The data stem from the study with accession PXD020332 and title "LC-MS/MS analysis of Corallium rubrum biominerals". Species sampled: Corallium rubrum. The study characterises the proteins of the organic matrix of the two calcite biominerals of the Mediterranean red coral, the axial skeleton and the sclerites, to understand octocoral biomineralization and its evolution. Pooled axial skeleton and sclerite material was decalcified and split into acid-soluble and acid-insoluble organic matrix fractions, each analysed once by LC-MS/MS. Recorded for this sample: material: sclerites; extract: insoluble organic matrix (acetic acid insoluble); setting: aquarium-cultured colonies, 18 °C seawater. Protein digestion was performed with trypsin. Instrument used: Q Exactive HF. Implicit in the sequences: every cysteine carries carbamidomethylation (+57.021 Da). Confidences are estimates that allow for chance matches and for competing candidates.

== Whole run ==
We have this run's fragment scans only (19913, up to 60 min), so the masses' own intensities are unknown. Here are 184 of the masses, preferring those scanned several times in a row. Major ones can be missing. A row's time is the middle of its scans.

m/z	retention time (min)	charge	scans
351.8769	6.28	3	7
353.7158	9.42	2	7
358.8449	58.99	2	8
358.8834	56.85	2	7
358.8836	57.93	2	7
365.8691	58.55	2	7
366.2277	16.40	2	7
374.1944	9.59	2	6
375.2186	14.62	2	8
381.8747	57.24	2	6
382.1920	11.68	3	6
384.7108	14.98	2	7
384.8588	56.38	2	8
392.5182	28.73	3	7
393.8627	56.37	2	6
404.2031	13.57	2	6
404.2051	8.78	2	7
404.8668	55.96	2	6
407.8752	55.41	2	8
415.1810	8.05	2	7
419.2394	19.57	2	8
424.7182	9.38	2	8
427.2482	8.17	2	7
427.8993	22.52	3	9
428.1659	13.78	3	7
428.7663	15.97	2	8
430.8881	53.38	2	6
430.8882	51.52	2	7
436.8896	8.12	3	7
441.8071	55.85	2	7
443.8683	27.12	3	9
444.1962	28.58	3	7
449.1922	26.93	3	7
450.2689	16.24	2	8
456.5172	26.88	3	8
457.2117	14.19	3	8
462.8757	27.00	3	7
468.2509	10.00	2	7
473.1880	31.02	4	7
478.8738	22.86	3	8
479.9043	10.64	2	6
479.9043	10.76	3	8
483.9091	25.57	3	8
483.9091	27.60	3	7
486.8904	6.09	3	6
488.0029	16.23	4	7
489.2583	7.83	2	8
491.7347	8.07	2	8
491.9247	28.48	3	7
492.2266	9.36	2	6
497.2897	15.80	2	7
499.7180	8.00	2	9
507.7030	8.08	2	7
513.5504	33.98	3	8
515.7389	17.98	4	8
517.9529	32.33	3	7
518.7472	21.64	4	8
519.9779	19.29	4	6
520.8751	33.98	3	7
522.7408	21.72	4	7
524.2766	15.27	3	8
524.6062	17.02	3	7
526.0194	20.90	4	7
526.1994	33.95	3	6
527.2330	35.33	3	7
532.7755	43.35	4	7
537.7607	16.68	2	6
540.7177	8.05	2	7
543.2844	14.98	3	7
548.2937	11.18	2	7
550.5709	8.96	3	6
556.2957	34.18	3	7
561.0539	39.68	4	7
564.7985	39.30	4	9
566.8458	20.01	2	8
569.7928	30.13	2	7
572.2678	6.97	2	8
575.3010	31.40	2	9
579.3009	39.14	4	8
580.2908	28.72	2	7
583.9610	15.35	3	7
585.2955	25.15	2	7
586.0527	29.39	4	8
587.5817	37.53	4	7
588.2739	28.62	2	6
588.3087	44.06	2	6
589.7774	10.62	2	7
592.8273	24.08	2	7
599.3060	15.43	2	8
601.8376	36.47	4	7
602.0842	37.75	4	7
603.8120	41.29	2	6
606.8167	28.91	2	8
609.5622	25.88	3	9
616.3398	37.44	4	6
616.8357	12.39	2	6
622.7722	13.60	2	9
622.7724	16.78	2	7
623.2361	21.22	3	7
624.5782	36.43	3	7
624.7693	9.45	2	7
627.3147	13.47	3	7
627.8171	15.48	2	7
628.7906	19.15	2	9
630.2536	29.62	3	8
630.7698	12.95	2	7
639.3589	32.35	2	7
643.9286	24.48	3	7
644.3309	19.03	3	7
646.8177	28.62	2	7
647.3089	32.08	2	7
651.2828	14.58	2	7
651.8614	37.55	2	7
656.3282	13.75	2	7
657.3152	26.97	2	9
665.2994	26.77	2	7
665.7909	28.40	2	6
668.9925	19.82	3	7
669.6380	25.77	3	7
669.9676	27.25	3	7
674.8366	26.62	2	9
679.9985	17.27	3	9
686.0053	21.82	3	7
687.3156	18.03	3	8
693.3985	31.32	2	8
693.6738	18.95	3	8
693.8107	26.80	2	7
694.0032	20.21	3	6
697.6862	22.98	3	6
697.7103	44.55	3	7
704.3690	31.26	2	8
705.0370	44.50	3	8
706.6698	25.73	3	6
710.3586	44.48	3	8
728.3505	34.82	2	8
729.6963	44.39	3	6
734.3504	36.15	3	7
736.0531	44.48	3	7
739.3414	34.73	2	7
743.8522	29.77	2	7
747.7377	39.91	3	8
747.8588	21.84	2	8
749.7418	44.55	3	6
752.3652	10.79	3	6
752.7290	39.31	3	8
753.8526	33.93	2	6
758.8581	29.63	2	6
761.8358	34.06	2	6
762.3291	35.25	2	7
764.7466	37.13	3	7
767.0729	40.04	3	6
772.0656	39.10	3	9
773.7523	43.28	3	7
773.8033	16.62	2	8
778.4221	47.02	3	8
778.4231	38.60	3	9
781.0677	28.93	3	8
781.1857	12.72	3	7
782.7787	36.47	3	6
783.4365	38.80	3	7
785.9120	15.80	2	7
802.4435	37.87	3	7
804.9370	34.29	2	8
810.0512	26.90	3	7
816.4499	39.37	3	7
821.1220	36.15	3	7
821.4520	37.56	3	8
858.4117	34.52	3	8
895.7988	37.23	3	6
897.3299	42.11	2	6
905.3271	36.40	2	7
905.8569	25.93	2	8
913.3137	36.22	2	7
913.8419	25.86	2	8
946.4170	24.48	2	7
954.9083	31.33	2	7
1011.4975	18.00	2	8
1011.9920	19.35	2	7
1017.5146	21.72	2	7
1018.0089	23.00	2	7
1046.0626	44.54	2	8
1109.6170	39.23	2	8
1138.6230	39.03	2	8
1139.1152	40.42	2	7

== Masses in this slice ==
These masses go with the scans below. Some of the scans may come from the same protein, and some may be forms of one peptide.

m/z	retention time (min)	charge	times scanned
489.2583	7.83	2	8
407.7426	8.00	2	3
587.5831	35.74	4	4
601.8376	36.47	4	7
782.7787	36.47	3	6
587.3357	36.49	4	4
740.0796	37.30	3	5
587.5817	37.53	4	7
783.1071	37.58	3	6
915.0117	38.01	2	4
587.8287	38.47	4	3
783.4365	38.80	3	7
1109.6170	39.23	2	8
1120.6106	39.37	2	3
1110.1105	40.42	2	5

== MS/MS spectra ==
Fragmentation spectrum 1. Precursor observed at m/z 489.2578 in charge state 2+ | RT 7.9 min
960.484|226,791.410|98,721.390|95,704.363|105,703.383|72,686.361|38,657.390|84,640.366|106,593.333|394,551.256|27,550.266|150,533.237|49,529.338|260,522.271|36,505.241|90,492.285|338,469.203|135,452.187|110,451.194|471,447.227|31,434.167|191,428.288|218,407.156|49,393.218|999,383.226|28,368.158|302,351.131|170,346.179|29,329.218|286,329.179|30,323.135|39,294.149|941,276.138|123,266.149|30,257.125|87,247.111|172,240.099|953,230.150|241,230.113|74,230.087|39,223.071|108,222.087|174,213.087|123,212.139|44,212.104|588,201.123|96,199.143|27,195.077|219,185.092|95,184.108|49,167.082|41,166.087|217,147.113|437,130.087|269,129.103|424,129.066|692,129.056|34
Fragment assignments:
mz,ion
147.113,y1 +K
294.149,y2 +M[+15.9949]
393.218,y3 +V
492.285,y4 +V
593.333,y5 +T
721.390,y6 +Q
257.125,b2 +QQ
129.103,y1-H2O
130.087,y1-NH3
230.150,y2-CH4SO
276.138,y2-H2O
329.218,y3-CH4SO
428.288,y4-CH4SO
529.338,y5-CH4SO
657.390,y6-CH4SO
703.383,y6-H2O
704.363,y6-NH3
240.099,b2-NH3
368.158,b3-NH3
469.203,b4-NH3
199.143,int VV
201.123,int TV
212.104,int QT-H2O
230.113,int QT
247.111,int VM[+15.9949]
346.179,int VVM[+15.9949]
447.227,int TVVM[+15.9949]
Candidate: QQQTVVM[+15.9949]K
Chance of being right: 99%

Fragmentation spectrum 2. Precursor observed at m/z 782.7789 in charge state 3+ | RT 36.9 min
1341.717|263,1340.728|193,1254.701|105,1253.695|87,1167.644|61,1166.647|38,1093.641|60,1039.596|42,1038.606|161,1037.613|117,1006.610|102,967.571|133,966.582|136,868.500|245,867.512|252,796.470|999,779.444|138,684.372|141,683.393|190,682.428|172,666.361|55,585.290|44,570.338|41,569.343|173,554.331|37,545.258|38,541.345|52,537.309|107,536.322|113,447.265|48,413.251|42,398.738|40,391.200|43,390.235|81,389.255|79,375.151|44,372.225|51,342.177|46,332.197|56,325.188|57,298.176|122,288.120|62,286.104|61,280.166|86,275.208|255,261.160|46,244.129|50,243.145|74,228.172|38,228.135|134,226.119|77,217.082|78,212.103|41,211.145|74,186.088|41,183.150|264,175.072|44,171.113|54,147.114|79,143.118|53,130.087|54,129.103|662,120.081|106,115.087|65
Fragment assignments:
mz,ion
147.114,y1 +K
275.208,y2 +K
389.255,y3 +N
536.322,y4 +F
683.393,y5 +F
867.512,y7 +AL
966.582,y8 +V
1037.613,y9 +A
1253.695,y11 +SE
1340.728,y12 +S
228.172,b2 +KV
413.251,b4 +GQ
569.343,b6 +GV
682.428,b7 +I
796.470,b8 +N
398.738,b8++
447.265,b9++ +P
1006.610,b10 +L
1093.641,b11 +S
129.103,y1-H2O
130.087,y1-NH3
372.225,y3-NH3
666.361,y5-NH3
211.145,b2-NH3
779.444,b8-NH3
541.345,a6
143.118,int AV-CO
171.113,int AV
175.072,int SS
186.088,int GQ
212.103,int NP
217.082,int SE
228.135,int IN
243.145,int NK
261.160,int LF
280.166,int PLS-H2O
288.120,int SEA
298.176,int PLS
325.188,int INP
332.197,int ALF
342.177,int VGQG
375.151,int SSEA
585.290,int PLSSEA
120.081,immonium F
1254.701,y11 isotope
Candidate: KVGQGVINPLSSEAVALFFNKK
Chance of being right: 95%

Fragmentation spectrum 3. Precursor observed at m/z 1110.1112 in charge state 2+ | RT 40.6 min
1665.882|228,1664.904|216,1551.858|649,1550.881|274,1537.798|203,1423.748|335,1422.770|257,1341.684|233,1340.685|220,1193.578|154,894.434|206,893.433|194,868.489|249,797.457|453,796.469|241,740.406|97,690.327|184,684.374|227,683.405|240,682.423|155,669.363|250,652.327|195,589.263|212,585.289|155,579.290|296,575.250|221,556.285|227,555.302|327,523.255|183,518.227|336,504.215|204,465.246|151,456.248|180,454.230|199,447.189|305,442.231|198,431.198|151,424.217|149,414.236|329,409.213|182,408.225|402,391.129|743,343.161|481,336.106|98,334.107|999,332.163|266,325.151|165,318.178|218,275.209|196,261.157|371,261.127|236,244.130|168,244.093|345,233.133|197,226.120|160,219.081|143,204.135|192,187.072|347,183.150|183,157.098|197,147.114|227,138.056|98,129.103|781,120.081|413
Fragment assignments:
mz,ion
147.114,y1 +K
261.157,y2 +N
408.225,y3 +F
555.302,y4 +F
1422.770,y13
1537.798,y14 +N[+0.9840]
682.423,b7
797.457,b8 +N[+0.9840]
1551.858,b16
129.103,y1-H2O
244.130,y2-NH3
585.289,int PLSSEA
120.081,immonium F
Candidate: KVGQGVIN[+0.9840]PLSSEAVALFFNK
Chance of being right: 20%
Runners-up: KVGQ[+0.9840]GVINPLSSEAVALFFNK (prob. 10%); KVGQGVINPLSSEAVALFFN[+0.9840]K (prob. 5%)
Same sequence; the site is what is uncertain.

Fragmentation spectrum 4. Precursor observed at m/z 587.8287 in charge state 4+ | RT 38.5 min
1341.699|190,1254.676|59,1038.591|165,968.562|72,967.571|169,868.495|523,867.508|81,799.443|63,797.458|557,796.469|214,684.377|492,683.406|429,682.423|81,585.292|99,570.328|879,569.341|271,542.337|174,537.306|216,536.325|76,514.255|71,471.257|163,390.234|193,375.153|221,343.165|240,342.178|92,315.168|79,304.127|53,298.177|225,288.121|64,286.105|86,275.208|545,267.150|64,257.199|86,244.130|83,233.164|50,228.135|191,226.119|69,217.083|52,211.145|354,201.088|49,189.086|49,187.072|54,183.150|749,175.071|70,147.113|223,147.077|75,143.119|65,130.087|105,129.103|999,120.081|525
Fragment assignments:
mz,ion
147.113,y1 +K
275.208,y2 +K
390.234,y3 +N[+0.9840]
537.306,y4 +F
684.377,y5 +F
868.495,y7 +AL
967.571,y8 +V
1038.591,y9 +A
1254.676,y11 +SE
1341.699,y12 +S
471.257,b5
570.328,b6 +V
683.406,b7 +I
797.458,b8 +N
129.103,y1-H2O
130.087,y1-NH3
211.145,b2-NH3
257.199,a3
147.077,int SS-CO
175.071,int SS
187.072,int GQ[+0.9840]
189.086,int SE-CO
201.088,int EA
217.083,int SE
228.135,int IN
244.130,int N[+0.9840]K
288.121,int SEA
298.177,int PLS
343.165,int VGQ[+0.9840]G
375.153,int SSEA
514.255,int PLSSE
585.292,int PLSSEA
120.081,immonium F
Candidate: KVGQ[+0.9840]GVINPLSSEAVALFFN[+0.9840]KK
Chance of being right: 45%
Runners-up: KVGQGVINPLSSEAVALFFN[+0.9840]KK via the M+1 peak (prob. 45%)
The 1 Da shift has two readings: isotope or deamidation.

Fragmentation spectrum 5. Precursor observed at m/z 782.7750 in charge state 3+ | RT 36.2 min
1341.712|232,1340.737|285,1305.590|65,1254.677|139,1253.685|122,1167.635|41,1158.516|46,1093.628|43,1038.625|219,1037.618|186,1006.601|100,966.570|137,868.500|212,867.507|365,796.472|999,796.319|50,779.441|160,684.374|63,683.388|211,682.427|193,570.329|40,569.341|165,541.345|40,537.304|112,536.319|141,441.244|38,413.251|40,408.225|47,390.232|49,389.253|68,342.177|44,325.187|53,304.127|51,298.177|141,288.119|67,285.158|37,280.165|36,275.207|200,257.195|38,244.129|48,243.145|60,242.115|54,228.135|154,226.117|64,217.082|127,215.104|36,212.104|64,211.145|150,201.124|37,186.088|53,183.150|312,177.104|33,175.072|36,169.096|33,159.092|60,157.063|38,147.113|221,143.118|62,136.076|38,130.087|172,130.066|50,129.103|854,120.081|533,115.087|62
Same precursor as scan 2. Shared peaks include scan 2's y3, y4, y5, y7, y8, y9, y11 and y12.
Fragment assignments:
mz,ion
147.113,y1 +K
275.207,y2 +K
389.253,y3 +N
536.319,y4 +F
683.388,y5 +F
867.507,y7 +AL
966.570,y8 +V
1037.618,y9 +A
1253.685,y11 +SE
1340.737,y12 +S
413.251,b4
569.341,b6 +GV
682.427,b7 +I
796.472,b8 +N
1006.601,b10 +PL
1093.628,b11 +S
129.103,y1-H2O
130.087,y1-NH3
390.232,y6-NH3++
211.145,b2-NH3
779.441,b8-NH3
257.195,a3
541.345,a6
157.063,int SS-H2O
175.072,int SS
186.088,int GQ
201.124,int LS
212.104,int NP
217.082,int SE
228.135,int IN
243.145,int NK
280.165,int PLS-H2O
285.158,int VGQ
288.119,int SEA
298.177,int PLS
325.187,int INP
342.177,int VGQG
408.225,int LFF
120.081,immonium F
1038.625,y9 isotope
Candidate: KVGQGVINPLSSEAVALFFNKK
Chance of being right: 99%

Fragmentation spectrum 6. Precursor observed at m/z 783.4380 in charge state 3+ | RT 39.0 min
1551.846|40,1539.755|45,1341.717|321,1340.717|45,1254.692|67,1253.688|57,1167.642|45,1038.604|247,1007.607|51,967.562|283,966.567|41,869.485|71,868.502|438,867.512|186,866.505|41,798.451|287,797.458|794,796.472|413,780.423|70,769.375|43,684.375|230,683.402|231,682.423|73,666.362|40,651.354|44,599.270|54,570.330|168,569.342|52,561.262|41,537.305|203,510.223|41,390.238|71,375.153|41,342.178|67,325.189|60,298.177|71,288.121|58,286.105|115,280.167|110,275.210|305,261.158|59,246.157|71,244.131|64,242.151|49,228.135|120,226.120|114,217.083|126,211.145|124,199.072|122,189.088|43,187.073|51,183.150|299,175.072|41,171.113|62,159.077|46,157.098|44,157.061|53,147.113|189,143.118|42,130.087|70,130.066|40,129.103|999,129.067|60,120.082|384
Fragment assignments:
mz,ion
147.113,y1 +K
275.210,y2 +K
390.238,y3 +N[+0.9840]
537.305,y4 +F
684.375,y5 +F
797.458,y6 +L
868.502,y7 +A
967.562,y8 +V
1038.604,y9 +A
1167.642,y10 +E
1254.692,y11 +S
1341.717,y12 +S
1551.846,y14 +PL
569.342,b6
682.423,b7 +I
796.472,b8 +N
129.103,y1-H2O
130.087,y1-NH3
780.423,y6-NH3
211.145,b2-NH3
143.118,int AV-CO
157.061,int SS-H2O
157.098,int VG
171.113,int AV
175.072,int SS
189.088,int SE-CO
199.072,int SE-H2O
217.083,int SE
228.135,int IN
242.151,int AVA
244.131,int N[+0.9840]K
280.167,int PLS-H2O
288.121,int SEA
298.177,int PLS
325.189,int INP
342.178,int VGQG
375.153,int SSEA
120.082,immonium F
Candidate: KVGQGVINPLSSEAVALFFN[+0.9840]KK via the M+1 peak
Chance of being right: 90%

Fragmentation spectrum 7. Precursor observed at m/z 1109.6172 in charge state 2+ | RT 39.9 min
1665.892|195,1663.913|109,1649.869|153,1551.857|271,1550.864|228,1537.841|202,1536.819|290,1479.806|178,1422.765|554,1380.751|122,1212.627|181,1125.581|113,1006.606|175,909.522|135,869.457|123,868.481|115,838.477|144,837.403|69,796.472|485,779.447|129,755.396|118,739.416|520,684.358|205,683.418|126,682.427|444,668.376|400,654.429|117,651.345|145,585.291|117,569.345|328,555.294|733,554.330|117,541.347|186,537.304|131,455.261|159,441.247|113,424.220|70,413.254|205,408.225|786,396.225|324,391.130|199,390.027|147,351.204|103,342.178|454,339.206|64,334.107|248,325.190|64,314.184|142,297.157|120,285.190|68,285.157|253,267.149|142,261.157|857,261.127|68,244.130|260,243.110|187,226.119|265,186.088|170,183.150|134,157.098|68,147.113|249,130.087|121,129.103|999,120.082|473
Against scan 5, the neutral mass is about 128.08 Da lighter. The peaks in common include scan 5's b4, b6, b7, b8, b10 and y1. Shifted by that mass: scan 5's y4 to 408.225 (y3 here), y5 to 555.294 (y4 here), y7 to 739.416 (y6 here), y8 to 838.477 (y7 here), y9 to 909.522 (y8 here).
Fragment assignments:
mz,ion
147.113,y1 +K
261.157,y2 +N
408.225,y3 +F
555.294,y4 +F
668.376,y5 +L
739.416,y6 +A
838.477,y7 +V
909.522,y8 +A
1125.581,y10 +SE
1212.627,y11 +S
1422.765,y13 +PL
1536.819,y14 +N
1649.869,y15 +I
285.190,b3 +KVG
413.254,b4 +Q
569.345,b6 +GV
682.427,b7 +I
796.472,b8 +N
1006.606,b10 +PL
1380.751,b14
1479.806,b15 +V
1550.864,b16 +A
1663.913,b17 +L
129.103,y1-H2O
130.087,y1-NH3
244.130,y2-NH3
651.345,y5-NH3
396.225,b4-NH3
779.447,b8-NH3
541.347,a6
654.429,a7
157.098,int VG
186.088,int GQ
243.110,int GQG
285.157,int VGQ
325.190,int INP
342.178,int VGQG
585.291,int PLSSEA
120.082,immonium F
1551.857,b16 isotope
Candidate: KVGQGVINPLSSEAVALFFNK
Chance of being right: 99%

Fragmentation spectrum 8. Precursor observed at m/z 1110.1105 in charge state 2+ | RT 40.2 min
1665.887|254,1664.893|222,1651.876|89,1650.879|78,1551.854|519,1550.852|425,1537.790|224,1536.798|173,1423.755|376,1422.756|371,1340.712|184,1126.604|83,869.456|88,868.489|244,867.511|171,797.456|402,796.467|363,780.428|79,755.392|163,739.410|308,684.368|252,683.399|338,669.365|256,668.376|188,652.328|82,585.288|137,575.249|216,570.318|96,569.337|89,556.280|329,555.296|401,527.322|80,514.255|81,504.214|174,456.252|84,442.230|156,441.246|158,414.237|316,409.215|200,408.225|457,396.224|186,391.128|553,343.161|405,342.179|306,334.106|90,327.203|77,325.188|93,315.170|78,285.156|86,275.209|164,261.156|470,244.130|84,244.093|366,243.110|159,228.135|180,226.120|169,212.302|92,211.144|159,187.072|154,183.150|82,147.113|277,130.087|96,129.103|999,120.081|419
Compared with scan 7, this peptide measures about 0.99 Da heavier. Shared peaks include scan 7's y1, y2, y3, y4, y5, y6, y13 and y14. Moved by the same mass: scan 7's b4 to 414.237, b6 to 570.318, b7 to 683.399, b8 to 797.456, b16 to 1551.854.
Fragment assignments:
mz,ion
147.113,y1 +K
261.156,y2 +N
408.225,y3 +F
555.296,y4 +F
668.376,y5 +L
739.410,y6 +A
1422.756,y13
1536.798,y14 +N
414.237,b4
570.318,b6 +GV
683.399,b7 +I
797.456,b8 +N
1551.854,b16
1664.893,b17 +L
129.103,y1-H2O
130.087,y1-NH3
244.130,y2-NH3
211.144,b2-NH3
396.224,b4-H2O
780.428,b8-NH3
244.093,int GQ[+0.9840]G
325.188,int INP
327.203,int VIN
343.161,int VGQ[+0.9840]G
585.288,int PLSSEA
120.081,immonium F
1423.755,y13 isotope
1537.790,y14 isotope
1665.887,b17 isotope
Candidate: KVGQ[+0.9840]GVINPLSSEAVALFFNK
Chance of being right: 60%
Runners-up: KVGQGVIN[+0.9840]PLSSEAVALFFNK (prob. 30%)
Same sequence; the site is what is uncertain.

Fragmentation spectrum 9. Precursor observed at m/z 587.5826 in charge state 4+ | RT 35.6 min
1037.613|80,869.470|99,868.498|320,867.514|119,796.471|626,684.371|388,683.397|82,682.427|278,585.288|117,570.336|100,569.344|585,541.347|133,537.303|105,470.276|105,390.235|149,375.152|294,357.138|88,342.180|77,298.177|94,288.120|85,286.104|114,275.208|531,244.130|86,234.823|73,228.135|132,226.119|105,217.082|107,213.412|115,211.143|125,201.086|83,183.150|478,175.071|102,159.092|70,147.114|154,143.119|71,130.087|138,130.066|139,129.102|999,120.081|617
Relative to scan 2, the neutral mass is about 0.99 Da heavier. Recurring here: that scan's b6, b7, b8, y1 and y2. Shifted by that mass: scan 2's y3 to 390.235, y4 to 537.303, y5 to 684.371, y7 to 868.498.
Fragment assignments:
mz,ion
147.114,y1 +K
275.208,y2 +K
390.235,y3 +N[+0.9840]
537.303,y4 +F
684.371,y5 +F
868.498,y7 +AL
470.276,b5
569.344,b6 +V
682.427,b7 +I
796.471,b8 +N
129.102,y1-H2O
130.087,y1-NH3
211.143,b2-NH3
541.347,a6
175.071,int SS
201.086,int EA
217.082,int SE
228.135,int IN
244.130,int N[+0.9840]K
288.120,int SEA
298.177,int PLS
342.180,int VGQG
375.152,int SSEA
585.288,int PLSSEA
120.081,immonium F
Candidate: KVGQGVINPLSSEAVALFFN[+0.9840]KK
Chance of being right: 90%

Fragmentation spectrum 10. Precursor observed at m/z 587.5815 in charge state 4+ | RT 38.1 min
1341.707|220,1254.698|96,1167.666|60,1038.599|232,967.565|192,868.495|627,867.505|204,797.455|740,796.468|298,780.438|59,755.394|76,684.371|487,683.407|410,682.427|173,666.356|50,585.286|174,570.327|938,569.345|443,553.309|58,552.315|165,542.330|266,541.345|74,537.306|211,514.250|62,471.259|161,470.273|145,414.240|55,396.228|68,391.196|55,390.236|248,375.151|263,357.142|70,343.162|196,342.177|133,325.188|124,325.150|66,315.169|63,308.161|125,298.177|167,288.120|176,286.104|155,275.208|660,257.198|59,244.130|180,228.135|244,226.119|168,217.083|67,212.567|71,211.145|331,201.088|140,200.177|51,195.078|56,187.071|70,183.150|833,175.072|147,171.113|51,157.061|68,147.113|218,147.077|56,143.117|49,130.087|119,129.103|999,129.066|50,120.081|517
The same precursor as scan 9, but 2 min later. Shared peaks include that scan's b7, b8, y1, y2, y3, y4, y5 and y7.
Fragment assignments:
mz,ion
147.113,y1 +K
275.208,y2 +K
390.236,y3 +N[+0.9840]
537.306,y4 +F
684.371,y5 +F
797.455,y6 +L
868.495,y7 +A
967.565,y8 +V
1038.599,y9 +A
1341.707,y12 +SSE
470.273,b5
569.345,b6 +V
682.427,b7 +I
796.468,b8 +N
129.103,y1-H2O
130.087,y1-NH3
780.438,y6-NH3
211.145,b2-NH3
396.228,b4-NH3
552.315,b6-NH3
200.177,a2
257.198,a3
541.345,a6
143.117,int AV-CO
147.077,int SS-CO
157.061,int SS-H2O
171.113,int AV
175.072,int SS
201.088,int EA
217.083,int SE
228.135,int IN
244.130,int N[+0.9840]K
288.120,int SEA
298.177,int PLS
325.188,int INP
342.177,int VGQG
375.151,int SSEA
391.196,int FN[+0.9840]K
514.250,int PLSSE
585.286,int PLSSEA
120.081,immonium F
Candidate: KVGQGVINPLSSEAVALFFN[+0.9840]KK
Chance of being right: 99%

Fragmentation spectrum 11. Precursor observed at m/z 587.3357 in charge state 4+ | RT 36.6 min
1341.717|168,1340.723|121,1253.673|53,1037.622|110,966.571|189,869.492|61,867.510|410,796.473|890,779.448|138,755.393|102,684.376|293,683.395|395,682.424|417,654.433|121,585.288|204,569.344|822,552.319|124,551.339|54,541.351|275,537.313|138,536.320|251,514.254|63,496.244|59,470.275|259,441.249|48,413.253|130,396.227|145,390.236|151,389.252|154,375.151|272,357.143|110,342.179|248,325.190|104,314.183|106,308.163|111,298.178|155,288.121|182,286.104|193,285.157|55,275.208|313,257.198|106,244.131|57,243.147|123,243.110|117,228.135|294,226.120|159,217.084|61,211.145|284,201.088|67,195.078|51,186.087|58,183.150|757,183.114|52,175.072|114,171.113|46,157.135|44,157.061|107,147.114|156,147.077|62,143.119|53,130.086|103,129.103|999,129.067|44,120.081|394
The same neutral mass as scan 2, at another charge and at about the same time. Recurring here: that scan's y3, y4, y5, y7, y8, y9, y11 and y12.
Fragment assignments:
mz,ion
147.114,y1 +K
275.208,y2 +K
389.252,y3 +N
536.320,y4 +F
683.395,y5 +F
867.510,y7 +AL
966.571,y8 +V
1037.622,y9 +A
1253.673,y11 +SE
1340.723,y12 +S
413.253,b4
470.275,b5 +G
569.344,b6 +V
682.424,b7 +I
796.473,b8 +N
129.103,y1-H2O
130.086,y1-NH3
211.145,b2-NH3
396.227,b4-NH3
551.339,b6-H2O
552.319,b6-NH3
779.448,b8-NH3
257.198,a3
541.351,a6
654.433,a7
143.119,int AV-CO
147.077,int SS-CO
157.061,int SS-H2O
171.113,int AV
175.072,int SS
186.087,int GQ
201.088,int EA
217.084,int SE
228.135,int IN
243.110,int GQG
243.147,int NK
285.157,int VGQ
288.121,int SEA
298.178,int PLS
325.190,int INP
342.179,int VGQG
375.151,int SSEA
514.254,int PLSSE
585.288,int PLSSEA
120.081,immonium F
1341.717,y12 isotope
Candidate: KVGQGVINPLSSEAVALFFNKK
Chance of being right: 99%

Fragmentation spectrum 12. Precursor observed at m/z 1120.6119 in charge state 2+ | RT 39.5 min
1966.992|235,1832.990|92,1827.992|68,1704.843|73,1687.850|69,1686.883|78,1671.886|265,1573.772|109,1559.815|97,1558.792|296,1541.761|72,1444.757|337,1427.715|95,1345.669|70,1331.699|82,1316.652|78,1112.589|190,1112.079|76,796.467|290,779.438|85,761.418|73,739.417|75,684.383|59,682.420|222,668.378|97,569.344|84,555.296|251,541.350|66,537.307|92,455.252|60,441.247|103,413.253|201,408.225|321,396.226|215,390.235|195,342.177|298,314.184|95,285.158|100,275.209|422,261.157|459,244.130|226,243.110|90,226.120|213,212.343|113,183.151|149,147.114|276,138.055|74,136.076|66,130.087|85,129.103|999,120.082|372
Compared with scan 7, this peptide measures about 21.99 Da heavier. The peaks in common include that scan's b7, b8, y1, y2, y3, y4, y5 and y6. Shifted by that mass: scan 7's y13 to 1444.757, y14 to 1558.792, y15 to 1671.886.
Fragment assignments:
mz,ion
147.114,y1 +K
261.157,y2 +N
408.225,y3 +F
555.296,y4 +F
668.378,y5 +L
739.417,y6 +A
1444.757,y13
1558.792,y14 +N
1671.886,y15 +I
1827.992,y17 +GV
413.253,b4
569.344,b6 +GV
682.420,b7 +I
796.467,b8 +N
1331.699,b13
1832.990,b18
129.103,y1-H2O
130.087,y1-NH3
244.130,y2-NH3
1427.715,y13-NH3
1541.761,y14-NH3
396.226,b4-NH3
779.438,b8-NH3
541.350,a6
243.110,int GQG
285.158,int VGQ
342.177,int VGQG
120.082,immonium F
Candidate: KVGQGVINPLSSEAVALFFNK with a sodium ion in place of a proton (+21.982 Da); the site is not settled
Chance of being right: 90%

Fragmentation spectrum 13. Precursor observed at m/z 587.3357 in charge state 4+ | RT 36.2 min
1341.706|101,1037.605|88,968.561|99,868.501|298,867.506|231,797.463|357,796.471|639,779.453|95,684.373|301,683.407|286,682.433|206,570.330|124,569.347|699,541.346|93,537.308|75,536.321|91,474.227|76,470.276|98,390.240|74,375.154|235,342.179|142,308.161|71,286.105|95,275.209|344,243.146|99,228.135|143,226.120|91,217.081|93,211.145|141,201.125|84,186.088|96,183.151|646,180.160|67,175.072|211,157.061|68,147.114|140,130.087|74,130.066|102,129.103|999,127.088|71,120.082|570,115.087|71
The same precursor as scan 11 and at about the same time. The peaks in common include that scan's b6, b7, b8, y1, y2, y4, y7 and y9.
Fragment assignments:
mz,ion
147.114,y1 +K
275.209,y2 +K
536.321,y4 +FN
867.506,y7 +ALF
1037.605,y9 +AV
470.276,b5
569.347,b6 +V
682.433,b7 +I
796.471,b8 +N
129.103,y1-H2O
130.087,y1-NH3
211.145,b2-NH3
779.453,b8-NH3
541.346,a6
342.179,int VGQG
375.154,int SSEA
120.082,immonium F
Candidate: KVGQGVINPLSSEAVALFFNKK
Chance of being right: 90%

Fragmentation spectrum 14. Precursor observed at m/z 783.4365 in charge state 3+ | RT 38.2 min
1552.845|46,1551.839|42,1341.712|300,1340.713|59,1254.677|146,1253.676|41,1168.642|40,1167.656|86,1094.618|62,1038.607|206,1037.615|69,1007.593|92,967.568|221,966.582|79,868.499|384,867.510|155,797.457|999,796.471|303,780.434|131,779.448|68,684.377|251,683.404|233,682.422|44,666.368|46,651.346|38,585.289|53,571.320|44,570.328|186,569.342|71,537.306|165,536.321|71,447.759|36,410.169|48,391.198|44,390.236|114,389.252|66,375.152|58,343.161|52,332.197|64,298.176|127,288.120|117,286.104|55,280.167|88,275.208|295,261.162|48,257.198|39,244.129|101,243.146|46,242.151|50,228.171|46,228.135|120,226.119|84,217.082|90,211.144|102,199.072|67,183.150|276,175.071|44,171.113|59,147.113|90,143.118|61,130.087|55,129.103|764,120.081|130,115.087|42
Fragment assignments:
mz,ion
147.113,y1 +K
275.208,y2 +K
390.236,y3 +N[+0.9840]
537.306,y4 +F
684.377,y5 +F
797.457,y6 +L
868.499,y7 +A
967.568,y8 +V
1038.607,y9 +A
1167.656,y10 +E
1254.677,y11 +S
1341.712,y12 +S
1551.839,y14 +PL
228.171,b2 +KV
569.342,b6
682.422,b7 +I
796.471,b8 +N
129.103,y1-H2O
130.087,y1-NH3
780.434,y6-NH3
211.144,b2-NH3
779.448,b8-NH3
257.198,a3
143.118,int AV-CO
171.113,int AV
175.071,int SS
199.072,int SE-H2O
217.082,int SE
228.135,int IN
242.151,int AVA
244.129,int N[+0.9840]K
261.162,int LF
280.167,int PLS-H2O
288.120,int SEA
298.176,int PLS
332.197,int ALF
375.152,int SSEA
391.198,int FN[+0.9840]K
410.169,int FFN[+0.9840]
585.289,int PLSSEA
120.081,immonium F
1552.845,y14 isotope
Candidate: KVGQGVINPLSSEAVALFFN[+0.9840]KK via the M+1 peak
Chance of being right: 25%
Runners-up: KVGQ[+0.9840]GVINPLSSEAVALFFN[+0.9840]KK (prob. 25%); KVGQGVIN[+0.9840]PLSSEAVALFFN[+0.9840]KK (prob. 5%)

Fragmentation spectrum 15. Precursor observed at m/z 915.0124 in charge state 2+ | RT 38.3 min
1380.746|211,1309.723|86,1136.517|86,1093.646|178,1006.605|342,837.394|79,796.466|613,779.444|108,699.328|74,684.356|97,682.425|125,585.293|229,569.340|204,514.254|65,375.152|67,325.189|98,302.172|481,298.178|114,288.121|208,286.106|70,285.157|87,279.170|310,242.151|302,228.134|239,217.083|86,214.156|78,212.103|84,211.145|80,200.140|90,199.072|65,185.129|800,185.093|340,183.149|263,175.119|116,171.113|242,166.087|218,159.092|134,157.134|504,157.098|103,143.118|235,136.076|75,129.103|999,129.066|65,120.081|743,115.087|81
Against scan 7, the neutral mass is about 389.21 Da lighter. The peaks in common include scan 7's b6, b7, b8, b10 and b14. Moved by the same mass: scan 7's y4 to 166.087 (y1 here), y5 to 279.170 (y2 here).
Fragment assignments:
mz,ion
166.087,y1 +F
279.170,y2 +L
569.340,b6
682.425,b7 +I
796.466,b8 +N
1006.605,b10 +PL
1093.646,b11 +S
1309.723,b13 +SE
1380.746,b14 +A
211.145,b2-NH3
779.444,b8-NH3
242.151,int AVA
285.157,int VGQ
288.121,int SEA
298.178,int PLS
325.189,int INP
375.152,int SSEA
514.254,int PLSSE
585.293,int PLSSEA
120.081,immonium F
Candidate: KVGQGVINPLSSEAVALF
Chance of being right: 99%

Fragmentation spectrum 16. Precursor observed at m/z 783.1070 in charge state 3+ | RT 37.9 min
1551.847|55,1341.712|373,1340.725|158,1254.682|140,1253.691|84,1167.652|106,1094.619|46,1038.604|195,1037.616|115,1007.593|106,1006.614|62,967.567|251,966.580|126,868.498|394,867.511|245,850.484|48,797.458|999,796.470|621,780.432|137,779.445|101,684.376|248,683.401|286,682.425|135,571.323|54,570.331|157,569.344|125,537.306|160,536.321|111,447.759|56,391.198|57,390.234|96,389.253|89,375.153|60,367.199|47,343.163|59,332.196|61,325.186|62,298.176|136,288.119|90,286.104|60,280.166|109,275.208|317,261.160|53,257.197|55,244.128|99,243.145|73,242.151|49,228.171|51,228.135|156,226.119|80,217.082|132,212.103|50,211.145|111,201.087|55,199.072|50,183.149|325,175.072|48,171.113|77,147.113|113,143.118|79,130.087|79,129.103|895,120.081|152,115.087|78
The same neutral mass as scan 9, at another charge, but 2 min later. A modification may sit on another residue here, which would move the fragments between the two sites. Recurring here: that scan's b6, b7, y1 and y2.
Fragment assignments:
mz,ion
147.113,y1 +K
275.208,y2 +K
389.253,y3 +N
536.321,y4 +F
796.470,y6 +LF
867.511,y7 +A
966.580,y8 +V
1037.616,y9 +A
1253.691,y11 +SE
1340.725,y12 +S
228.171,b2 +KV
569.344,b6
682.425,b7 +I
797.458,b8 +N[+0.9840]
447.759,b9++ +P
1007.593,b10 +L
1094.619,b11 +S
1551.847,b16
129.103,y1-H2O
130.087,y1-NH3
850.484,y7-NH3
211.145,b2-NH3
779.445,b8-H2O
780.432,b8-NH3
257.197,a3
143.118,int AV-CO
171.113,int AV
175.072,int SS
199.072,int SE-H2O
201.087,int EA
217.082,int SE
242.151,int AVA
243.145,int NK
261.160,int LF
280.166,int PLS-H2O
288.119,int SEA
298.176,int PLS
332.196,int ALF
375.153,int SSEA
120.081,immonium F
Candidate: KVGQGVIN[+0.9840]PLSSEAVALFFNKK
Chance of being right: 75%
Runners-up: KVGQGVINPLSSEAVALFFN[+0.9840]KK (prob. 25%)
Same sequence; the site is what is uncertain.

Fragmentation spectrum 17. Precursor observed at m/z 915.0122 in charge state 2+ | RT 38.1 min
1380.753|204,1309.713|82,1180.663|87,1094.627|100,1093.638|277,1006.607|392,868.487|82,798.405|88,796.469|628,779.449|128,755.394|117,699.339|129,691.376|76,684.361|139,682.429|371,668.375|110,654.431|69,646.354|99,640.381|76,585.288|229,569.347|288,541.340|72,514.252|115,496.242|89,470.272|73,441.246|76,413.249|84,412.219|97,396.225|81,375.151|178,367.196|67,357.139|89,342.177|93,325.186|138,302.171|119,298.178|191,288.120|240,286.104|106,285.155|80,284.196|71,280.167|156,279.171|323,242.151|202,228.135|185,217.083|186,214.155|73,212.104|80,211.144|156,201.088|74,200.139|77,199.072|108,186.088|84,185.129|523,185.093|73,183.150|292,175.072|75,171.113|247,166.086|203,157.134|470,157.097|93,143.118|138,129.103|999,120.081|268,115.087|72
Same precursor as scan 15 and at about the same time. Recurring here: that scan's b7, b8, b10, b11, b13, b14, y1 and y2.
Fragment assignments:
mz,ion
166.086,y1 +F
279.171,y2 +L
413.249,b4
470.272,b5 +G
569.347,b6 +V
682.429,b7 +I
796.469,b8 +N
1006.607,b10 +PL
1093.638,b11 +S
1180.663,b12 +S
1309.713,b13 +E
1380.753,b14 +A
211.144,b2-NH3
396.225,b4-NH3
779.449,b8-NH3
646.354,b13-H2O++
654.431,a7
242.151,int AVA
280.167,int PLS-H2O
284.196,int VAL
285.155,int VGQ
288.120,int SEA
298.178,int PLS
325.186,int INP
342.177,int VGQG
375.151,int SSEA
412.219,int NPLS
514.252,int PLSSE
585.288,int PLSSEA
120.081,immonium F
Candidate: KVGQGVINPLSSEAVALF
Chance of being right: 99%

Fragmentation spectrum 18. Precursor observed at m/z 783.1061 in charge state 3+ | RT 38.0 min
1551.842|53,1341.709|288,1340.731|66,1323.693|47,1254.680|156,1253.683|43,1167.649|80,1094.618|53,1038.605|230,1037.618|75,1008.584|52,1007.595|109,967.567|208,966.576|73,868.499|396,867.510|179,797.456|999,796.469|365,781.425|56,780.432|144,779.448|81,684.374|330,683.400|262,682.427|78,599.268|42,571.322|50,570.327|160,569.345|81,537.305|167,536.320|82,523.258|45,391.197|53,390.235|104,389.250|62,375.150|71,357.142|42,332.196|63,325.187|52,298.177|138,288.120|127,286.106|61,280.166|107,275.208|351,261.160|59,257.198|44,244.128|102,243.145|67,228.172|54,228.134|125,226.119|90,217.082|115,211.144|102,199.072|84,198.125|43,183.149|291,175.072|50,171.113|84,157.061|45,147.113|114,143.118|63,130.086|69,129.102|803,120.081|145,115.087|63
Same neutral mass as scan 10, at another charge and at about the same time. Shared peaks include that scan's y3, y4, y5, y6, y7, y8, y9 and y12.
Fragment assignments:
mz,ion
147.113,y1 +K
275.208,y2 +K
390.235,y3 +N[+0.9840]
537.305,y4 +F
684.374,y5 +F
797.456,y6 +L
868.499,y7 +A
967.567,y8 +V
1038.605,y9 +A
1167.649,y10 +E
1254.680,y11 +S
1341.709,y12 +S
1551.842,y14 +PL
228.172,b2 +KV
569.345,b6
682.427,b7 +I
796.469,b8 +N
129.102,y1-H2O
130.086,y1-NH3
780.432,y6-NH3
1323.693,y12-H2O
211.144,b2-NH3
198.125,b4-H2O++
779.448,b8-NH3
257.198,a3
143.118,int AV-CO
157.061,int SS-H2O
171.113,int AV
175.072,int SS
199.072,int SE-H2O
217.082,int SE
228.134,int IN
244.128,int N[+0.9840]K
261.160,int LF
280.166,int PLS-H2O
288.120,int SEA
298.177,int PLS
325.187,int INP
332.196,int ALF
375.150,int SSEA
391.197,int FN[+0.9840]K
523.258,int LFFN[+0.9840]
120.081,immonium F
Candidate: KVGQGVINPLSSEAVALFFN[+0.9840]KK
Chance of being right: 99%

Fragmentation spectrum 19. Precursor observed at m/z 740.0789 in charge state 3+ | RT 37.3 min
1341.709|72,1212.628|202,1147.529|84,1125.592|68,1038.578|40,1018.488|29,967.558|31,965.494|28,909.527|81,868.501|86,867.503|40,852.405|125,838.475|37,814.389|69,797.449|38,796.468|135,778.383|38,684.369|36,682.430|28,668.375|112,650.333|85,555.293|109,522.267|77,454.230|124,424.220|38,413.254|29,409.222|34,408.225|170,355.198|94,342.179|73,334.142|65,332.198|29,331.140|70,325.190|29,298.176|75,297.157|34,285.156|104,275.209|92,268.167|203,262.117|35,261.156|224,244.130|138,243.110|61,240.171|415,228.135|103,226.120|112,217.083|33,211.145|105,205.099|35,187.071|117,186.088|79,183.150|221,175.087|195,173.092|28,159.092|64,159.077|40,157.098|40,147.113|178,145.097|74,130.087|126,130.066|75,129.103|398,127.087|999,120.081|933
Same neutral mass as scan 7, at another charge, but 3 min earlier. The peaks in common include scan 7's y2, y3, y4, y5, y7, y8, y10 and y11.
Fragment assignments:
mz,ion
147.113,y1 +K
261.156,y2 +N
408.225,y3 +F
555.293,y4 +F
668.375,y5 +L
838.475,y7 +VA
909.527,y8 +A
1038.578,y9 +E
1125.592,y10 +S
1212.628,y11 +S
413.254,b4
682.430,b7 +GVI
796.468,b8 +N
129.103,y1-H2O
130.087,y1-NH3
244.130,y2-NH3
211.145,b2-NH3
268.167,b3-NH3
243.110,int GQG
285.156,int VGQ
298.176,int PLS
325.190,int INP
332.198,int ALF
342.179,int VGQG
120.081,immonium F
Candidate: KVGQGVINPLSSEAVALFFNK
Chance of being right: 99%

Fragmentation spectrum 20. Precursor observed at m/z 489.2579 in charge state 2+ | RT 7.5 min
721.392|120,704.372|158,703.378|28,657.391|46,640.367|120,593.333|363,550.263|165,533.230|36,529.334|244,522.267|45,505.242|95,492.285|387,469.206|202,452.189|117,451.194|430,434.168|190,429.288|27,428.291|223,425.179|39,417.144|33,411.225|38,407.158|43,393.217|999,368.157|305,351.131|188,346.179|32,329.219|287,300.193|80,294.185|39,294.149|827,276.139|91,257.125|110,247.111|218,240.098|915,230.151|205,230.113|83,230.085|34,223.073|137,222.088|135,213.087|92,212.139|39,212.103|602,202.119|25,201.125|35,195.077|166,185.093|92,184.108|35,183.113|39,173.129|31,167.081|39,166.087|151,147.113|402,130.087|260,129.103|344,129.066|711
The same precursor as scan 1 and at about the same time. Recurring here: that scan's b2, y1, y2, y3, y4, y5 and y6.
Fragment assignments:
mz,ion
147.113,y1 +K
294.149,y2 +M[+15.9949]
393.217,y3 +V
492.285,y4 +V
593.333,y5 +T
721.392,y6 +Q
257.125,b2 +QQ
129.103,y1-H2O
130.087,y1-NH3
230.151,y2-CH4SO
276.139,y2-H2O
329.219,y3-CH4SO
428.291,y4-CH4SO
529.334,y5-CH4SO
657.391,y6-CH4SO
703.378,y6-H2O
704.372,y6-NH3
240.098,b2-NH3
368.157,b3-NH3
469.206,b4-NH3
173.129,int TV-CO
183.113,int TV-H2O
201.125,int TV
202.119,int QT-CO
212.103,int QT-H2O
230.113,int QT
247.111,int VM[+15.9949]
300.193,int TVV
346.179,int VVM[+15.9949]
Candidate: QQQTVVM[+15.9949]K
Chance of being right: 99%

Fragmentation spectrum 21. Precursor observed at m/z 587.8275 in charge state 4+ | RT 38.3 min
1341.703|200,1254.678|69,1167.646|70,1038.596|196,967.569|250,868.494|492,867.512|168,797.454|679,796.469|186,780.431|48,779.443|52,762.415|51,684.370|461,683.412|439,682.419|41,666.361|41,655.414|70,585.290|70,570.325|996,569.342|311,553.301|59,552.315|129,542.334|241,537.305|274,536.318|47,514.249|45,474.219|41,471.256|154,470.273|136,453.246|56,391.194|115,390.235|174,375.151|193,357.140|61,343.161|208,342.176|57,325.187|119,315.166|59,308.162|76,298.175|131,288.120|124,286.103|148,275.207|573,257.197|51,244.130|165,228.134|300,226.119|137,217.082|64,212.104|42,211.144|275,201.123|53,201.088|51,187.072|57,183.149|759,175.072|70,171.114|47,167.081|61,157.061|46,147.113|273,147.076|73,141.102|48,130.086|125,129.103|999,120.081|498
Relative to scan 9, the neutral mass is about 0.98 Da heavier. Shared peaks include that scan's y1, y2, y3, y4, y5 and y7. Moved by the same mass: scan 9's b5 to 471.256, b6 to 570.325, b7 to 683.412, b8 to 797.454.
Fragment assignments:
mz,ion
147.113,y1 +K
275.207,y2 +K
390.235,y3 +N[+0.9840]
537.305,y4 +F
684.370,y5 +F
868.494,y7 +AL
967.569,y8 +V
1038.596,y9 +A
1167.646,y10 +E
1254.678,y11 +S
1341.703,y12 +S
471.256,b5
570.325,b6 +V
683.412,b7 +I
797.454,b8 +N
129.103,y1-H2O
130.086,y1-NH3
211.144,b2-NH3
453.246,b5-H2O
552.315,b6-H2O
553.301,b6-NH3
779.443,b8-H2O
780.431,b8-NH3
257.197,a3
542.334,a6
655.414,a7
147.076,int SS-CO
157.061,int SS-H2O
171.114,int AV
175.072,int SS
187.072,int GQ[+0.9840]
201.088,int EA
201.123,int LS
212.104,int NP
217.082,int SE
228.134,int IN
244.130,int N[+0.9840]K
288.120,int SEA
298.175,int PLS
325.187,int INP
343.161,int VGQ[+0.9840]G
375.151,int SSEA
514.249,int PLSSE
585.290,int PLSSEA
120.081,immonium F
Candidate: KVGQ[+0.9840]GVINPLSSEAVALFFN[+0.9840]KK
Chance of being right: 65%
Runners-up: KVGQGVINPLSSEAVALFFN[+0.9840]KK via the M+1 peak (prob. 20%)
The 1 Da shift has two readings: isotope or deamidation.

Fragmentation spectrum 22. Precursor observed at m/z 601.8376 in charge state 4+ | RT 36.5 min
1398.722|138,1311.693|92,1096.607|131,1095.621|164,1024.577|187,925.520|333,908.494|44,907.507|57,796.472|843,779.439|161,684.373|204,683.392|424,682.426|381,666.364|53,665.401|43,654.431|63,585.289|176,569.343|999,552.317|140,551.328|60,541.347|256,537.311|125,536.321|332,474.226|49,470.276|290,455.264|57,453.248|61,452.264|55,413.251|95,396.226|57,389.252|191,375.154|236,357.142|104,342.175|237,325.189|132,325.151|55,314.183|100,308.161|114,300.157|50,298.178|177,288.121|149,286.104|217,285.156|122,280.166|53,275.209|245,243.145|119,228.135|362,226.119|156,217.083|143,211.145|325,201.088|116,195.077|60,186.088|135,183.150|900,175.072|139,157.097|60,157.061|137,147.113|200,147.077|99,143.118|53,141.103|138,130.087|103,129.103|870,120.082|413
Fragment assignments: -
Candidate: none found

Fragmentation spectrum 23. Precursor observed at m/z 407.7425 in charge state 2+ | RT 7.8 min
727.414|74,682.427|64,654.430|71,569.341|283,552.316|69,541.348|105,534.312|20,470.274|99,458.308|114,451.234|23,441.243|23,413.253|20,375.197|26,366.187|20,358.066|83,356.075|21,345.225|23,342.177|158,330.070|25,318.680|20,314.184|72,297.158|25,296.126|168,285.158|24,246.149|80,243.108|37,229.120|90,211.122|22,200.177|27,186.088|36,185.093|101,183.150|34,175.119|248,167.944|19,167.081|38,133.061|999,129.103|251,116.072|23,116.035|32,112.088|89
Relative to scan 17, the neutral mass is about 1014.54 Da lighter. Shared peaks include scan 17's b4, b5, b6 and b7.
Fragment assignments:
mz,ion
133.061,y1 +N
413.253,b4
470.274,b5 +G
569.341,b6 +V
682.427,b7 +I
116.035,y1-NH3
229.120,y2-NH3
552.316,b6-NH3
200.177,a2
541.348,a6
654.430,a7
186.088,int GQ
243.108,int GQG
285.158,int VGQ
342.177,int VGQG
Candidate: KVGQGVIN
Chance of being right: 98%

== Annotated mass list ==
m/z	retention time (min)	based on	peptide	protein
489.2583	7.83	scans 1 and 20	QQQTVVM[+15.9949]K	Scleritin (I1VRM5)
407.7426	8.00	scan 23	KVGQGVIN	Scleritin (I1VRM5)
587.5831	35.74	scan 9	KVGQGVINPLSSEAVALFFN[+0.9840]KK	Scleritin (I1VRM5)
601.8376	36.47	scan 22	unknown	-
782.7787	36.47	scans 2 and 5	KVGQGVINPLSSEAVALFFNKK	Scleritin (I1VRM5)
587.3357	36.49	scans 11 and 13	KVGQGVINPLSSEAVALFFNKK	Scleritin (I1VRM5)
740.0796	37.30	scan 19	KVGQGVINPLSSEAVALFFNK	Scleritin (I1VRM5)
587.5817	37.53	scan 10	KVGQGVINPLSSEAVALFFN[+0.9840]KK	Scleritin (I1VRM5)
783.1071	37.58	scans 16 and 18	KVGQGVINPLSSEAVALFFN[+0.9840]KK	Scleritin (I1VRM5)
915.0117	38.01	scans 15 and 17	KVGQGVINPLSSEAVALF	Scleritin (I1VRM5)
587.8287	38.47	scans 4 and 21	KVGQ[+0.9840]GVINPLSSEAVALFFN[+0.9840]KK (uncertain)	Scleritin (I1VRM5)
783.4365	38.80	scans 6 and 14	KVGQGVINPLSSEAVALFFN[+0.9840]KK via the M+1 peak	Scleritin (I1VRM5)
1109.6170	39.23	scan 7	KVGQGVINPLSSEAVALFFNK	Scleritin (I1VRM5)
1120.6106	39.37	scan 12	KVGQGVINPLSSEAVALFFNK, carrying a sodium ion in place of a proton (+21.982 Da) at an undetermined site	Scleritin (I1VRM5)
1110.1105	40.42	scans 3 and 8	KVGQ[+0.9840]GVINPLSSEAVALFFNK (site uncertain)	Scleritin (I1VRM5)

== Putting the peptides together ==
- Scans 1, 2, 4, 5, 6, 7, 8, 9, 10, 11, 12, 13, 15, 16, 17, 18, 19, 20, 21 and 23: 5 peptides of Scleritin (I1VRM5, Corallium rubrum). These scans cover residues 21-28 and 36-57 of its 155 residues. Scans 3 and 14 may belong here too.